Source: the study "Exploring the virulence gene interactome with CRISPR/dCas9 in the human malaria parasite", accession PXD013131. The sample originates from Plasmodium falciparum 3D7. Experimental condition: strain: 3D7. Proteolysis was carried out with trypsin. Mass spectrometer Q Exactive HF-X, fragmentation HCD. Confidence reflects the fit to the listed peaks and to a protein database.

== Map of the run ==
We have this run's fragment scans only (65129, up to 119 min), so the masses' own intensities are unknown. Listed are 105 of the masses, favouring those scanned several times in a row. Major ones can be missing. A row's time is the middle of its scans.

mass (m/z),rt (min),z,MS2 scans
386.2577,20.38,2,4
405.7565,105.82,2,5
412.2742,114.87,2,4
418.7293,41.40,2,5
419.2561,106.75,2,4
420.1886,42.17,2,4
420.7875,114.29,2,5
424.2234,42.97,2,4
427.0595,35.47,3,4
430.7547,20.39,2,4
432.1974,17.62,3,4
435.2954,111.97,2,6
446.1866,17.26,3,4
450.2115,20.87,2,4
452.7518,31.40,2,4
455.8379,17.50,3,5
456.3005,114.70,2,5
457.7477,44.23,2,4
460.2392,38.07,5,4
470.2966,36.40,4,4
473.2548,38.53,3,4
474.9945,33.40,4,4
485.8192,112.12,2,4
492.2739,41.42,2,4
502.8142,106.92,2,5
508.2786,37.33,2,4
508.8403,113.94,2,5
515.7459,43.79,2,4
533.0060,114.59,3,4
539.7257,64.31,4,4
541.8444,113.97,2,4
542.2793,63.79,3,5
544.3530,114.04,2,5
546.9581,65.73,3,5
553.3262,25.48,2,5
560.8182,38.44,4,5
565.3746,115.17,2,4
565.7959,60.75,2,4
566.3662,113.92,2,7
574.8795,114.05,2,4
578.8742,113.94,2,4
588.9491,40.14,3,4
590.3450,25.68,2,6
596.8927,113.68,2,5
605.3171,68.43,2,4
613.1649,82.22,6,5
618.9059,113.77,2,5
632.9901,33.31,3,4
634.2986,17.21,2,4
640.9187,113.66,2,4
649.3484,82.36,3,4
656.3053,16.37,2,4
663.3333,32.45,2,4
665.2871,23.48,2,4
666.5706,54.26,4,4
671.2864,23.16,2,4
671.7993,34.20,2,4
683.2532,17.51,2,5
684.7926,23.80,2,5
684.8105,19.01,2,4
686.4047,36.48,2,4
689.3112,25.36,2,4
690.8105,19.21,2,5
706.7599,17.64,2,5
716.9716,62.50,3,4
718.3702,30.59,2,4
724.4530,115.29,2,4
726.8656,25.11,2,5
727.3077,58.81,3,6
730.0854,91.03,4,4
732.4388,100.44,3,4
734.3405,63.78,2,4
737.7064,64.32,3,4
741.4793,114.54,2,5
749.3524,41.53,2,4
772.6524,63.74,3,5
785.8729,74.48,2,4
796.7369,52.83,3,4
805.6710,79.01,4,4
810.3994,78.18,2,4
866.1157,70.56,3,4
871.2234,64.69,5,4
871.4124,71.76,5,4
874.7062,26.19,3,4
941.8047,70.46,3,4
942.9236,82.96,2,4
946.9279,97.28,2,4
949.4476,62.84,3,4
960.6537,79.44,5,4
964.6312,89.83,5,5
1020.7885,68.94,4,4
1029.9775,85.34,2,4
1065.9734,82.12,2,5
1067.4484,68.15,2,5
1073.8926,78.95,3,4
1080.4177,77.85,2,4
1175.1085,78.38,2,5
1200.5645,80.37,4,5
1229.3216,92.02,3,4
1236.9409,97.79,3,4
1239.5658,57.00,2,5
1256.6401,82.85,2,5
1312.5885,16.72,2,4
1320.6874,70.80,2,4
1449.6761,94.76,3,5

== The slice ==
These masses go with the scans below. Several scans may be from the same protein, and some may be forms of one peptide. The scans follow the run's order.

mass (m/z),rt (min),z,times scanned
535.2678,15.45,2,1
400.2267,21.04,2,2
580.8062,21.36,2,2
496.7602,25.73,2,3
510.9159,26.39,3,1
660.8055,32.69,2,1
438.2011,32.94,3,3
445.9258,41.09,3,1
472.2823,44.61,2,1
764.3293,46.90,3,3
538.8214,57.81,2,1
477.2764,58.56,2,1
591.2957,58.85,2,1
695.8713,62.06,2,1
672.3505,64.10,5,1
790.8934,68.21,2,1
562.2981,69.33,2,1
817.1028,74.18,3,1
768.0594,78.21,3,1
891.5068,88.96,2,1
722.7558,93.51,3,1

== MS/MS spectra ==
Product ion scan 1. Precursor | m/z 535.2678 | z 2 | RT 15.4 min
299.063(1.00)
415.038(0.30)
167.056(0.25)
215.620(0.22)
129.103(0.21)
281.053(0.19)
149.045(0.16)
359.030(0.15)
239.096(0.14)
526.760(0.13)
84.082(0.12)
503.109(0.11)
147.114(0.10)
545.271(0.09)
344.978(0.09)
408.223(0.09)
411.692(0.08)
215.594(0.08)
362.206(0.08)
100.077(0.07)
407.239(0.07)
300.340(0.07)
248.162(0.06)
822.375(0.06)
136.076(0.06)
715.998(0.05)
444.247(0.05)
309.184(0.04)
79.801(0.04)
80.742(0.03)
Candidates, best first:
  RHNHYNTK (prob. 95%)
Marked peaks: 84.082 K-NH3 immonium; 129.103 y1-H2O; 136.076 Y immonium; 147.114 y1; 248.162 y2; 362.206 y3; 411.692 b6++; 526.760 parent-NH3++; 545.271 b4; 822.375 b6

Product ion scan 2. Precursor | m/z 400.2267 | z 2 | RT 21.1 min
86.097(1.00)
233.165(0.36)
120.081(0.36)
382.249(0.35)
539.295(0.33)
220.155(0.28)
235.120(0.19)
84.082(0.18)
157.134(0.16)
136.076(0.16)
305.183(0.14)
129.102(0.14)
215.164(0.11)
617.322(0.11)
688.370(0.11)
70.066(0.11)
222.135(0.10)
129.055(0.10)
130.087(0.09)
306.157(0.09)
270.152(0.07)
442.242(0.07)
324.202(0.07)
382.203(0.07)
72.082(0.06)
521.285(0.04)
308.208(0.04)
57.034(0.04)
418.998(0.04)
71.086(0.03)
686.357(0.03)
Candidates, best first:
  IFPHASK (prob. 95%)
Marked peaks: 70.066 P immonium; 84.082 K-NH3 immonium; 86.097 L/I immonium; 120.081 F immonium; 129.102 y1-H2O; 130.087 y1-NH3; 233.165 a2; 235.120 internal PH; 270.152 y5++; 305.183 y3; 306.157 internal PHA; 442.242 y4; 521.285 y5-H2O; 539.295 y5

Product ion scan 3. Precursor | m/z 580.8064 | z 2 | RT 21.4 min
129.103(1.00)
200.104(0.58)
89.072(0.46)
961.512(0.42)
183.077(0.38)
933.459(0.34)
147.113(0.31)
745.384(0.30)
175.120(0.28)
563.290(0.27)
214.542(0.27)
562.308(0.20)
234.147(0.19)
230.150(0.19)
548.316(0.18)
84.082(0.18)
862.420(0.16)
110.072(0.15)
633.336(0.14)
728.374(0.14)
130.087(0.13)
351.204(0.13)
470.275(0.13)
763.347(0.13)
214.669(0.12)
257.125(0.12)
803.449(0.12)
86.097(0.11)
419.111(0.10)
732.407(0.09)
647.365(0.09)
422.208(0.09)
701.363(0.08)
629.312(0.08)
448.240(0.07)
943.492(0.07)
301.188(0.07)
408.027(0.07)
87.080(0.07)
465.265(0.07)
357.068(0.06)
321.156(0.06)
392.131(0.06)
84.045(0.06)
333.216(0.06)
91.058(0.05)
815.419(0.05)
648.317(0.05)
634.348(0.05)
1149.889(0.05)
Candidates, best first:
  AQGTAVYHVSK (prob. 99%)
Marked peaks: 84.045 Q-NH3 immonium; 84.082 K-NH3 immonium; 110.072 H immonium; 129.103 y1-H2O; 130.087 y1-NH3; 147.113 y1; 183.077 b2-NH3; 200.104 b2; 234.147 y2; 257.125 b3; 333.216 y3; 470.275 y4; 633.336 y5; 732.407 y6; 803.449 y7; 943.492 y9-H2O; 961.512 y9

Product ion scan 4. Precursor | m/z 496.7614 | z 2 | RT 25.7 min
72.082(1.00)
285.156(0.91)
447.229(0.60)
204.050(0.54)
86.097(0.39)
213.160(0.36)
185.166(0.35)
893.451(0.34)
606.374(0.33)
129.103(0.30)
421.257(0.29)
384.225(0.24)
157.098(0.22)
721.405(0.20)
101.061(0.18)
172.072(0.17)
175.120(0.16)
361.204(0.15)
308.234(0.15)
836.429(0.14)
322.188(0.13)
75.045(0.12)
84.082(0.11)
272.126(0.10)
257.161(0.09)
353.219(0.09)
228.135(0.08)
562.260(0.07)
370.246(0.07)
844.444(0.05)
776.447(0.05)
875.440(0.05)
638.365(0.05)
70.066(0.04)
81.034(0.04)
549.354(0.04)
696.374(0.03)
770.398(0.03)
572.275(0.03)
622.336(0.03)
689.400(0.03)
Candidates, best first:
  VGDDGKVFR (prob. 99%)
Marked peaks: 72.082 V immonium; 84.082 K-NH3 immonium; 129.103 a2; 157.098 b2; 175.120 y1; 272.126 b3; 322.188 y2; 361.204 y6++; 421.257 y3; 447.229 y8++; 549.354 y4; 572.275 b6; 606.374 y5; 721.405 y6; 836.429 y7; 875.440 y8-H2O; 893.451 y8

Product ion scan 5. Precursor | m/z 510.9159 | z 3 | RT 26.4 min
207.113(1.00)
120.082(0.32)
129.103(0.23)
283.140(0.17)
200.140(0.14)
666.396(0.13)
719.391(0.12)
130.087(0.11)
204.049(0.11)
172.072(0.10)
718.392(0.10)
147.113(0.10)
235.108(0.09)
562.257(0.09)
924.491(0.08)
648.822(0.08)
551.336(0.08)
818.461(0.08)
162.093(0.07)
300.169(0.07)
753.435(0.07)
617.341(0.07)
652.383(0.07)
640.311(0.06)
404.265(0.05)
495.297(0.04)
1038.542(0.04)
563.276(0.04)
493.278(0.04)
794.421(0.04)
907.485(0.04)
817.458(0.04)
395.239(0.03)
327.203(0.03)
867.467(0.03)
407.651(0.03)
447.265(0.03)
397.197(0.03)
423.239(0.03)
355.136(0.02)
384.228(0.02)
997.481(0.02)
Candidates, best first:
  SFGNSNGNTTFTRK (prob. 99%)
Marked peaks: 120.082 F immonium; 129.103 y1-H2O; 130.087 y1-NH3; 147.113 y1; 172.072 internal GN; 207.113 a2; 235.108 b2; 404.265 y3; 551.336 y4; 640.311 y12-NH3++; 648.822 y12++; 652.383 y5; 753.435 y6; 867.467 y7; 907.485 y8-NH3; 924.491 y8; 1038.542 y9

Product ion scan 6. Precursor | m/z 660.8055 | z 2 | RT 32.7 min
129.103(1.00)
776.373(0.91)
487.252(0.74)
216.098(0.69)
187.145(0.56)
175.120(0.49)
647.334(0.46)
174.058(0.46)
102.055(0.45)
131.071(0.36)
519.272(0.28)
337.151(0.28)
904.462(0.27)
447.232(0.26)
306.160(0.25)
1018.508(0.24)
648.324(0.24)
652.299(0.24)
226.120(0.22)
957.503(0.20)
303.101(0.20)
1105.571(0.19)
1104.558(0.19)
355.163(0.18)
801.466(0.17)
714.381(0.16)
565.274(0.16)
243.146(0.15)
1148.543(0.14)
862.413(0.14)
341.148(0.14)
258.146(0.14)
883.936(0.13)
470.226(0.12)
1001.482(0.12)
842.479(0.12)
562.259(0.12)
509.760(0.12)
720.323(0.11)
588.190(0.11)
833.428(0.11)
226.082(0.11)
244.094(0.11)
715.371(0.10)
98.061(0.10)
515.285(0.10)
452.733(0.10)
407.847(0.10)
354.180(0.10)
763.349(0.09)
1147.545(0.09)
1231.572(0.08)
Candidates, best first:
  (ac)-MENKEQNVMR (prob. 99%)
Marked peaks: 102.055 E immonium; 174.058 b1; 175.120 y1; 303.101 b2; 306.160 y2; 452.733 y7++; 509.760 y8++; 519.272 y4; 565.274 y9-H2O++; 647.334 y5; 652.299 parent-NH3++; 776.373 y6; 904.462 y7; 1001.482 y8-NH3; 1018.508 y8; 1147.545 y9

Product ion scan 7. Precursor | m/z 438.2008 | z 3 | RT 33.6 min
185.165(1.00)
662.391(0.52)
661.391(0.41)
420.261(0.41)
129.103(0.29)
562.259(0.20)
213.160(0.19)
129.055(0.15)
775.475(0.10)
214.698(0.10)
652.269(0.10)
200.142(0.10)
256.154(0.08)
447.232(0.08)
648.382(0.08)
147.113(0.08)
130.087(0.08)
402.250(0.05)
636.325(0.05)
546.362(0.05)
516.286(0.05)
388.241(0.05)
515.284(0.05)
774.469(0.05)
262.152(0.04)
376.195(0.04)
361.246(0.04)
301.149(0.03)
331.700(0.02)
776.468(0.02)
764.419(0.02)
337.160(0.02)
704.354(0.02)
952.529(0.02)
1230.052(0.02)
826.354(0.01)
Candidates, best first: no peptide assigned

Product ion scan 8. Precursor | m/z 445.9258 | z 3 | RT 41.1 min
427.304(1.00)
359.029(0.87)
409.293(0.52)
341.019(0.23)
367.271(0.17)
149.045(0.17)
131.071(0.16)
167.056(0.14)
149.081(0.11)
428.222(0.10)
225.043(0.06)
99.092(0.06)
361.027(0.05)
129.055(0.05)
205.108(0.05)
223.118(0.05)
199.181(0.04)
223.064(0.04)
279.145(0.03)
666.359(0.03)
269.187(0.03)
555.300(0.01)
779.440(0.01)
Candidates, best first:
  LIGATTIAEYRK (prob. 90%)
Marked peaks: 199.181 a2; 555.300 y10++; 666.359 y5; 779.440 y6

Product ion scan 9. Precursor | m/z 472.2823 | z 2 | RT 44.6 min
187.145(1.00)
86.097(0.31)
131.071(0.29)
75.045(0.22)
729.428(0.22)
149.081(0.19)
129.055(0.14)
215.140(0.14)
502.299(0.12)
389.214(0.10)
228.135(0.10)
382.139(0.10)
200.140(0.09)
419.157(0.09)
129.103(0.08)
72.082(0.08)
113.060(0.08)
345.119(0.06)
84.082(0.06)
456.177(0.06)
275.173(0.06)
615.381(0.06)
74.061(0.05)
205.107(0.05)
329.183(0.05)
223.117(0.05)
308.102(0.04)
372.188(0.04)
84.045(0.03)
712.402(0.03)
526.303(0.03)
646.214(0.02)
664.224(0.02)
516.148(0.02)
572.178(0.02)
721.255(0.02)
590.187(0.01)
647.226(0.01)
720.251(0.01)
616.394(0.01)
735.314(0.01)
Candidates, best first:
  TINILNAGK (prob. 99%)
Marked peaks: 74.061 a1; 84.082 K-NH3 immonium; 86.097 L/I immonium; 129.103 y1-H2O; 187.145 a2; 200.140 internal IN-CO; 215.140 b2; 228.135 internal IN; 275.173 y3; 329.183 b3; 372.188 y4-NH3; 389.214 y4; 502.299 y5; 615.381 y6; 712.402 y7-NH3; 729.428 y7

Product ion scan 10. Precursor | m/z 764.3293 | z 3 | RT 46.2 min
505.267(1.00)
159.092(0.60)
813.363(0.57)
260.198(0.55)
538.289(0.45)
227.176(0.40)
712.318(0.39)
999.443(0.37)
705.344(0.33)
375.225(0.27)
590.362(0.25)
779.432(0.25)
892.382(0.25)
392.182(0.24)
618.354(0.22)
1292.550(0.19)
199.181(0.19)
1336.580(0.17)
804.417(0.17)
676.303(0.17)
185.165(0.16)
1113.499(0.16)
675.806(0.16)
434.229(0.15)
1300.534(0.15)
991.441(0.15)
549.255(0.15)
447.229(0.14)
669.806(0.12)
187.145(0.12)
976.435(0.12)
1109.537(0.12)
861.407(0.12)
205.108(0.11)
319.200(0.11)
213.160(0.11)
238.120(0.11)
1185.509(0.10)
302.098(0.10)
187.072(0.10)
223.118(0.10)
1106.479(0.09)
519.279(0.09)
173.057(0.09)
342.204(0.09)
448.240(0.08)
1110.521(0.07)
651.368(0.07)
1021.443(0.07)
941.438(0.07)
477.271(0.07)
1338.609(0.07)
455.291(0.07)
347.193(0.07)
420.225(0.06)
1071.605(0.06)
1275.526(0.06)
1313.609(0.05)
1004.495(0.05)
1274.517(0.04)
Candidates, best first: no confident match

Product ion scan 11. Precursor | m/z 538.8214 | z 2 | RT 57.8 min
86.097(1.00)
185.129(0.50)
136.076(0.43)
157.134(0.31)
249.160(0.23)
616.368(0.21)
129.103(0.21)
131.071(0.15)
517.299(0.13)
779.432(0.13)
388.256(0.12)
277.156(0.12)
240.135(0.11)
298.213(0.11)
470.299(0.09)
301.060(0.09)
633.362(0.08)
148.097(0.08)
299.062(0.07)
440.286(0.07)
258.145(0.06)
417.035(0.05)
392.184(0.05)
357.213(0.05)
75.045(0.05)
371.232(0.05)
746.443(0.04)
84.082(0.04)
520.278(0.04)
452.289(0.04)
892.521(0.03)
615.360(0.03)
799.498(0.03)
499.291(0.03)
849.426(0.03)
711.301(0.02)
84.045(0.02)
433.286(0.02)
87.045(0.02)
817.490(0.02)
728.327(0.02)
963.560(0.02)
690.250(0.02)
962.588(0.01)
Candidates, best first:
  LALYVEKLQ (prob. 99%)
Marked peaks: 84.045 E-H2O immonium; 84.082 K-NH3 immonium; 86.097 L/I immonium; 136.076 Y immonium; 157.134 a2; 185.129 b2; 240.135 internal EK-H2O; 249.160 internal LY-CO; 258.145 internal EK; 277.156 internal LY; 298.213 b3; 357.213 internal VEK; 371.232 y3-NH3; 388.256 y3; 392.184 internal YVE; 470.299 internal VEKL; 499.291 y4-H2O; 517.299 y4; 520.278 internal YVEK; 616.368 y5; 779.432 y6; 817.490 b7; 892.521 y7; 963.560 y8

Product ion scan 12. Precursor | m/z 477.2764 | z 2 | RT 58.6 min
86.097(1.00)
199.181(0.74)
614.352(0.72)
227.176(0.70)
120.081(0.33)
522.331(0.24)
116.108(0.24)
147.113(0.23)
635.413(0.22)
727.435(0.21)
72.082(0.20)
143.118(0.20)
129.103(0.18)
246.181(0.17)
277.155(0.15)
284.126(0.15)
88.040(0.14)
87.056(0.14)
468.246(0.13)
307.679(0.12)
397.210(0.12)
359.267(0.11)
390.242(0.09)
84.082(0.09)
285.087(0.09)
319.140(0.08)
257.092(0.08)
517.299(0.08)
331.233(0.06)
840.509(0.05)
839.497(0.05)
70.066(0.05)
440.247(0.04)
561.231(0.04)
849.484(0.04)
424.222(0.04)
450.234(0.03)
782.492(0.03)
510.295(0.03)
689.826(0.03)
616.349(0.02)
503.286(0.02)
Candidates, best first:
  NGFIYLVK (prob. 99%)
Marked peaks: 72.082 V immonium; 84.082 K-NH3 immonium; 86.097 L/I immonium; 87.056 a1; 120.081 F immonium; 129.103 y1-H2O; 147.113 y1; 246.181 y2; 319.140 b3; 359.267 y3; 424.222 internal FIY; 522.331 y4; 635.413 y5; 782.492 y6; 839.497 y7

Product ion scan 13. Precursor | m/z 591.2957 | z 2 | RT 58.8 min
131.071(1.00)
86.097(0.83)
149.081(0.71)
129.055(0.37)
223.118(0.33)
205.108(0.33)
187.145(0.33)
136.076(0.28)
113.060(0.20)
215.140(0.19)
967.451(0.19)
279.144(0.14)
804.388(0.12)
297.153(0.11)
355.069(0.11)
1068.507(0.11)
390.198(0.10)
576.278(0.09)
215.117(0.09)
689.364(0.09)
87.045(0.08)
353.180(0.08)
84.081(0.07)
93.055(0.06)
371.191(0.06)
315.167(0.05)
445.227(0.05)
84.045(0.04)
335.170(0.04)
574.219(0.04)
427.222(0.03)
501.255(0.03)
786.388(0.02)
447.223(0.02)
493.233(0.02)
Candidates, best first:
  ITYDLWNEK (prob. 99%)
Marked peaks: 84.045 E-H2O immonium; 84.081 K-NH3 immonium; 86.097 L/I immonium; 136.076 Y immonium; 187.145 a2; 215.140 b2; 390.198 y3; 493.233 b4; 576.278 y4; 689.364 y5; 786.388 y6-H2O; 804.388 y6; 967.451 y7; 1068.507 y8

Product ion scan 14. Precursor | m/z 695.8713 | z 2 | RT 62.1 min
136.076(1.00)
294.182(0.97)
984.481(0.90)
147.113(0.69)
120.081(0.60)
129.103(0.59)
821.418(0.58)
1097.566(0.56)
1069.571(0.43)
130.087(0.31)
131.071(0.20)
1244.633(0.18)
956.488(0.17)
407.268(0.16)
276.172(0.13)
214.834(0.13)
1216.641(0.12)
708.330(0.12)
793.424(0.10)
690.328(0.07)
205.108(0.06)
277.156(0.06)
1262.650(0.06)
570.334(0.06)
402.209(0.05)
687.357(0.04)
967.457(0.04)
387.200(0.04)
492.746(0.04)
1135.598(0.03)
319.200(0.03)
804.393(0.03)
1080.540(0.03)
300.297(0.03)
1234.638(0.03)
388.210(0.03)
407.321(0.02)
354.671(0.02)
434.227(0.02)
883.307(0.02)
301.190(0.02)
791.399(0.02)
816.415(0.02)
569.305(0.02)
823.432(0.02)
Candidates, best first:
  RTESFSLYIFK (prob. 99%)
Marked peaks: 120.081 F immonium; 129.103 y1-H2O; 130.087 y1-NH3; 136.076 Y immonium; 147.113 y1; 276.172 y2-H2O; 277.156 y2-NH3; 294.182 y2; 354.671 b6++; 387.200 b3; 402.209 b7-H2O++; 407.268 y3; 492.746 b8++; 570.334 y4; 687.357 parent-NH3++; 690.328 b6-H2O; 708.330 b6; 793.424 a7; 804.393 b7-NH3; 821.418 b7; 956.488 a8; 967.457 b8-NH3; 984.481 b8; 1069.571 a9; 1080.540 b9-NH3; 1097.566 b9; 1216.641 a10; 1234.638 y10; 1244.633 b10

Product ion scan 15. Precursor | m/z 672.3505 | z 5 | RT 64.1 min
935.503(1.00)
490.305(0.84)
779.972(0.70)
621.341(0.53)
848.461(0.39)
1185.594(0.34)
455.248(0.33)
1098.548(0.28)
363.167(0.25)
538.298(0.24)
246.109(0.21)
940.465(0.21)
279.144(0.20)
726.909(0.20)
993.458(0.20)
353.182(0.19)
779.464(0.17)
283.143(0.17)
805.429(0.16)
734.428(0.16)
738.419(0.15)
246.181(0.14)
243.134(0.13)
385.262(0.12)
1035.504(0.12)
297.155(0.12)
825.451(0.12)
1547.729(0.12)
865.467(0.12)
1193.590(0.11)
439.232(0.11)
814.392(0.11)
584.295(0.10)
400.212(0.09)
Candidates, best first: no reliable match

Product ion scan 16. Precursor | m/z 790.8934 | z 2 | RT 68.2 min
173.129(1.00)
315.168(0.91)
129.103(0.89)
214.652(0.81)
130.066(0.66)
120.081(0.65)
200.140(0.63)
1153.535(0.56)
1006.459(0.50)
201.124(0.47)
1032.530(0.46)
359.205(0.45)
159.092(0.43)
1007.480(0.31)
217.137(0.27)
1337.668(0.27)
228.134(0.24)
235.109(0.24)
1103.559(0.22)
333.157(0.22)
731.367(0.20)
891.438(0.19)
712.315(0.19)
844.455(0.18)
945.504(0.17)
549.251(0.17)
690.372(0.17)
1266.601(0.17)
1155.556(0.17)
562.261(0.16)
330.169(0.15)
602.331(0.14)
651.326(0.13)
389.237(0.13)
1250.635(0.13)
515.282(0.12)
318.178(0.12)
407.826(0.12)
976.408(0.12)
Candidates, best first:
  SINLFDNSSDVEIK (prob. 90%)
Marked peaks: 120.081 F immonium; 129.103 y1-H2O; 173.129 a2; 201.124 b2; 315.168 b3; 389.237 y3; 690.372 y6; 891.438 b8; 1006.459 y9; 1153.535 y10; 1266.601 y11

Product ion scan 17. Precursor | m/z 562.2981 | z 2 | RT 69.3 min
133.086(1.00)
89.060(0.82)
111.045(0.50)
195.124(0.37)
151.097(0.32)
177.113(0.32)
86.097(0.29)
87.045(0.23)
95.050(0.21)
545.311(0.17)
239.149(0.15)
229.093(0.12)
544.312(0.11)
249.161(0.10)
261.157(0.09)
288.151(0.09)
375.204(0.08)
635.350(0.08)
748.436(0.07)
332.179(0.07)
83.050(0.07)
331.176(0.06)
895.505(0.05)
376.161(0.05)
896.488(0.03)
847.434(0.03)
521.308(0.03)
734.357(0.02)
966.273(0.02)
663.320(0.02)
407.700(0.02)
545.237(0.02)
Candidates, best first:
  NNFLNFLNK (prob. 90%)
Marked peaks: 86.097 L/I immonium; 229.093 b2; 261.157 y2; 376.161 b3; 521.308 y4; 635.350 y5; 748.436 y6; 895.505 y7

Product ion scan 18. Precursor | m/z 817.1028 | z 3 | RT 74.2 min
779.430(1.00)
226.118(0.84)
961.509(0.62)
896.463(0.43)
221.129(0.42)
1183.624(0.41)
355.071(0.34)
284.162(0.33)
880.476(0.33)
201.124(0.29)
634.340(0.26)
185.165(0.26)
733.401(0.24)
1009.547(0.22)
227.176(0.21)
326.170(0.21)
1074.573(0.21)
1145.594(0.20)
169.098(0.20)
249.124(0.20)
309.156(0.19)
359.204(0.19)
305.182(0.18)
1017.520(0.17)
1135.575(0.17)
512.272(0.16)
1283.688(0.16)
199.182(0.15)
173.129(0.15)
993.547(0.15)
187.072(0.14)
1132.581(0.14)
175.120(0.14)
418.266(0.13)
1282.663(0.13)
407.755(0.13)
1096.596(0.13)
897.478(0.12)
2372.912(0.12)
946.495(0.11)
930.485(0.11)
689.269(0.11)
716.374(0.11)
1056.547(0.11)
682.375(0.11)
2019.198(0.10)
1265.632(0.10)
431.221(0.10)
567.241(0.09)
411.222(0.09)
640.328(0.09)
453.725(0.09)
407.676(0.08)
Candidates, best first:
  LSTPQPEDIGKVSSIYVSEIASK as its M+1 isotope (prob. 90%)
Marked peaks: 173.129 a2; 201.124 b2; 284.162 b3-H2O; 305.182 y3; 309.156 y6-NH3++; 418.266 y4; 567.241 internal PQPED; 634.340 y6; 640.328 internal PEDIGK; 716.374 y7-NH3; 733.401 y7; 896.463 y8; 961.509 y18++; 1009.547 y9; 1096.596 y10; 1183.624 y11

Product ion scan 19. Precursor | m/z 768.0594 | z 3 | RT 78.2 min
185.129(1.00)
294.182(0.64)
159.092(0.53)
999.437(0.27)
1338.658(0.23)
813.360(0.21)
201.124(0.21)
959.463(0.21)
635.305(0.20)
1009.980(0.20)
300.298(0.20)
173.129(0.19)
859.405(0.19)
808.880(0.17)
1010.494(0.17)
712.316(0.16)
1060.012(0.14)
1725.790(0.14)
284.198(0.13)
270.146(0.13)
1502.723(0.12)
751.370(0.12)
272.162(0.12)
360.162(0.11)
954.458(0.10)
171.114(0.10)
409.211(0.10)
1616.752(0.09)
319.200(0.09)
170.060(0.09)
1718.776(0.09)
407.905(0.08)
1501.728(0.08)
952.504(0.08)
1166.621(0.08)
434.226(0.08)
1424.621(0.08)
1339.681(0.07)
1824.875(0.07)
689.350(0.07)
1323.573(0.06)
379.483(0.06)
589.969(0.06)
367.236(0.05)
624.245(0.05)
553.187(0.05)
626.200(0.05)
Candidates, best first:
  IAVTSLTDYGDVIRYPEDFK (prob. 99%)
Marked peaks: 171.114 internal AV; 173.129 internal VT-CO; 185.129 b2; 201.124 internal VT; 272.162 internal AVT; 284.198 b3; 294.182 y2; 367.236 b4-H2O; 409.211 y3; 635.305 y5; 751.370 y12++; 808.880 y13++; 859.405 y14++; 954.458 y7; 959.463 y16++; 1009.980 y17++; 1166.621 y9; 1338.658 y11; 1501.728 y12; 1502.723 y12 iso1; 1616.752 y13

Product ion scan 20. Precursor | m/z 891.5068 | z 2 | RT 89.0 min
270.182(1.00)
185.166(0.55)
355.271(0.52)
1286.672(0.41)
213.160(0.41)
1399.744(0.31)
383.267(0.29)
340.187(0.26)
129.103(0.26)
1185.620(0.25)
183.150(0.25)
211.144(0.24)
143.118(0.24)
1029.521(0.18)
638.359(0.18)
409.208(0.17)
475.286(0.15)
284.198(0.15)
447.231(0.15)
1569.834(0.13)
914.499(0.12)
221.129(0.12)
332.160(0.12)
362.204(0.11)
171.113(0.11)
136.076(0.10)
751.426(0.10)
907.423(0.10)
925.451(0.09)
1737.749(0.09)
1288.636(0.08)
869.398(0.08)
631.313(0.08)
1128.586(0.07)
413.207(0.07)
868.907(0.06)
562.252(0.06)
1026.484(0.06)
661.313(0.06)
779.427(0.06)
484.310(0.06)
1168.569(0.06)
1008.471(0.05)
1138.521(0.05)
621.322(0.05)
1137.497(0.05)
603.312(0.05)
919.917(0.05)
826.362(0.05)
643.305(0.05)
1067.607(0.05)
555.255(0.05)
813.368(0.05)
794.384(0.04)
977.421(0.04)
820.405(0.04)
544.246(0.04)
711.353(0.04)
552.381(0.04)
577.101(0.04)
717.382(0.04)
Candidates, best first:
  LVGIITGVDYLYLTNK (prob. 99%)
Marked peaks: 129.103 y1-H2O; 136.076 Y immonium; 143.118 internal GI-CO; 171.113 internal GI; 185.166 a2; 213.160 b2; 270.182 b3; 284.198 internal GII; 355.271 a4; 362.204 y3; 383.267 b4; 475.286 y4; 621.322 y5-NH3; 638.359 y5; 751.426 y6; 914.499 y7; 1029.521 y8; 1128.586 y9; 1168.569 y10-NH3; 1185.620 y10; 1286.672 y11; 1399.744 y12; 1569.834 y14

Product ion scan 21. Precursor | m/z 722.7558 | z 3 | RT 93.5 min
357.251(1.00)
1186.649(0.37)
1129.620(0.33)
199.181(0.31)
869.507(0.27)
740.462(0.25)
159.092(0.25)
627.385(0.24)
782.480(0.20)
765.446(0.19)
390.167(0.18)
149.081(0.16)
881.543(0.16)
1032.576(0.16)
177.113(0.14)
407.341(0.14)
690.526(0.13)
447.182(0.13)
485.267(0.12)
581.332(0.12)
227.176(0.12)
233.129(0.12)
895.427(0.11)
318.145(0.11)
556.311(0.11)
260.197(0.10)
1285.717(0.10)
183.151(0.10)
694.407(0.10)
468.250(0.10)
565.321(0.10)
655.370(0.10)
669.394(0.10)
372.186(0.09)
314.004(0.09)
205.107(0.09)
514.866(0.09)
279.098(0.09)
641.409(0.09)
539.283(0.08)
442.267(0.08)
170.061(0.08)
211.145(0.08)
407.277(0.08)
Candidates, best first:
  ILNSGLLAVVGPYEINGVPLK (prob. 99%)
Marked peaks: 183.151 internal PL-CO; 199.181 a2; 211.145 internal PL; 227.176 b2; 260.197 y2; 318.145 internal GPY; 357.251 y3; 372.186 internal LNSG; 390.167 internal PYE; 468.250 b5-NH3; 485.267 b5; 556.311 y10-H2O++; 565.321 y10++; 581.332 b6-NH3; 627.385 y6; 694.407 b7-NH3; 740.462 y7; 765.446 b8-NH3; 782.480 b8; 869.507 y8; 881.543 b9; 1032.576 y9; 1129.620 y10; 1186.649 y11; 1285.717 y12

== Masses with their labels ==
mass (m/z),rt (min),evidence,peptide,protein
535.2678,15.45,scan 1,RHNHYNTK,60S ribosomal protein L34 (Q8IBY4)
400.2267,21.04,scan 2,IFPHASK,Inosine-5'-monophosphate dehydrogenase (Q8I2U5)
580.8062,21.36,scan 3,AQGTAVYHVSK,Inosine-5'-monophosphate dehydrogenase (Q8I2U5)
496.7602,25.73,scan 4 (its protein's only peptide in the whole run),VGDDGKVFR,"Ribosomal protein S27a, putative (Q8IM64) (rests on one peptide)"
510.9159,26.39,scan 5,SFGNSNGNTTFTRK,"FoP domain-containing protein, putative (C0H4F1)"
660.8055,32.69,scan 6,(ac)-MENKEQNVMR,"60S ribosomal protein L11a, putative (Q8IBQ6)"
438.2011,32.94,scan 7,not assigned,-
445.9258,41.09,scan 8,LIGATTIAEYRK,Heat shock protein 101 (Q8IIJ8)
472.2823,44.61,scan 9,TINILNAGK,Heat shock protein 101 (Q8IIJ8)
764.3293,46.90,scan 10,not assigned,-
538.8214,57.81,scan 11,LALYVEKLQ,"60S ribosomal protein L5, putative (Q8ILL3)"
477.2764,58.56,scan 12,NGFIYLVK,Heterochromatin protein 1 (Q8I5K4)
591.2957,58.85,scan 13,ITYDLWNEK,ERC
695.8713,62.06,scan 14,RTESFSLYIFK,Histone H2B (Q8IBV7)
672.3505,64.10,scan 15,not assigned,-
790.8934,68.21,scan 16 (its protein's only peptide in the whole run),SINLFDNSSDVEIK,"U3 small nucleolar RNA-associated protein 21, putative (A0A5K1K903) (rests on one peptide)"
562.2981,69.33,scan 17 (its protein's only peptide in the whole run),NNFLNFLNK,"Debranching enzyme-associated ribonuclease, putative (Q8I5K9) (rests on one peptide)"
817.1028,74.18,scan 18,LSTPQPEDIGKVSSIYVSEIASK as its M+1 isotope,T-complex protein 1 subunit theta (O96220)
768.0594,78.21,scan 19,IAVTSLTDYGDVIRYPEDFK,ERC
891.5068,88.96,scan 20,LVGIITGVDYLYLTNK,Inosine-5'-monophosphate dehydrogenase (Q8I2U5)
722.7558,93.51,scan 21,ILNSGLLAVVGPYEINGVPLK,"60S ribosomal protein L6, putative (A0A5K1K8V8)"

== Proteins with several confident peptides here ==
- Scans 2, 3 and 20: 3 peptides of Inosine-5'-monophosphate dehydrogenase (PF3D7_0920800, Q8I2U5). These scans cover residues 141-156, 215-221 and 325-335 of its 510 residues.
- Scans 8 and 9: 2 peptides of Heat shock protein 101 (PF3D7_1116800, Q8IIJ8). These scans cover residues 41-49 and 339-350 of its 906 residues.
- Scans 13 and 19: 2 peptides of Endoplasmic reticulum-resident calcium binding protein (ERC, Q8IIR7). These scans cover residues 264-272 and 276-295 of its 343 residues.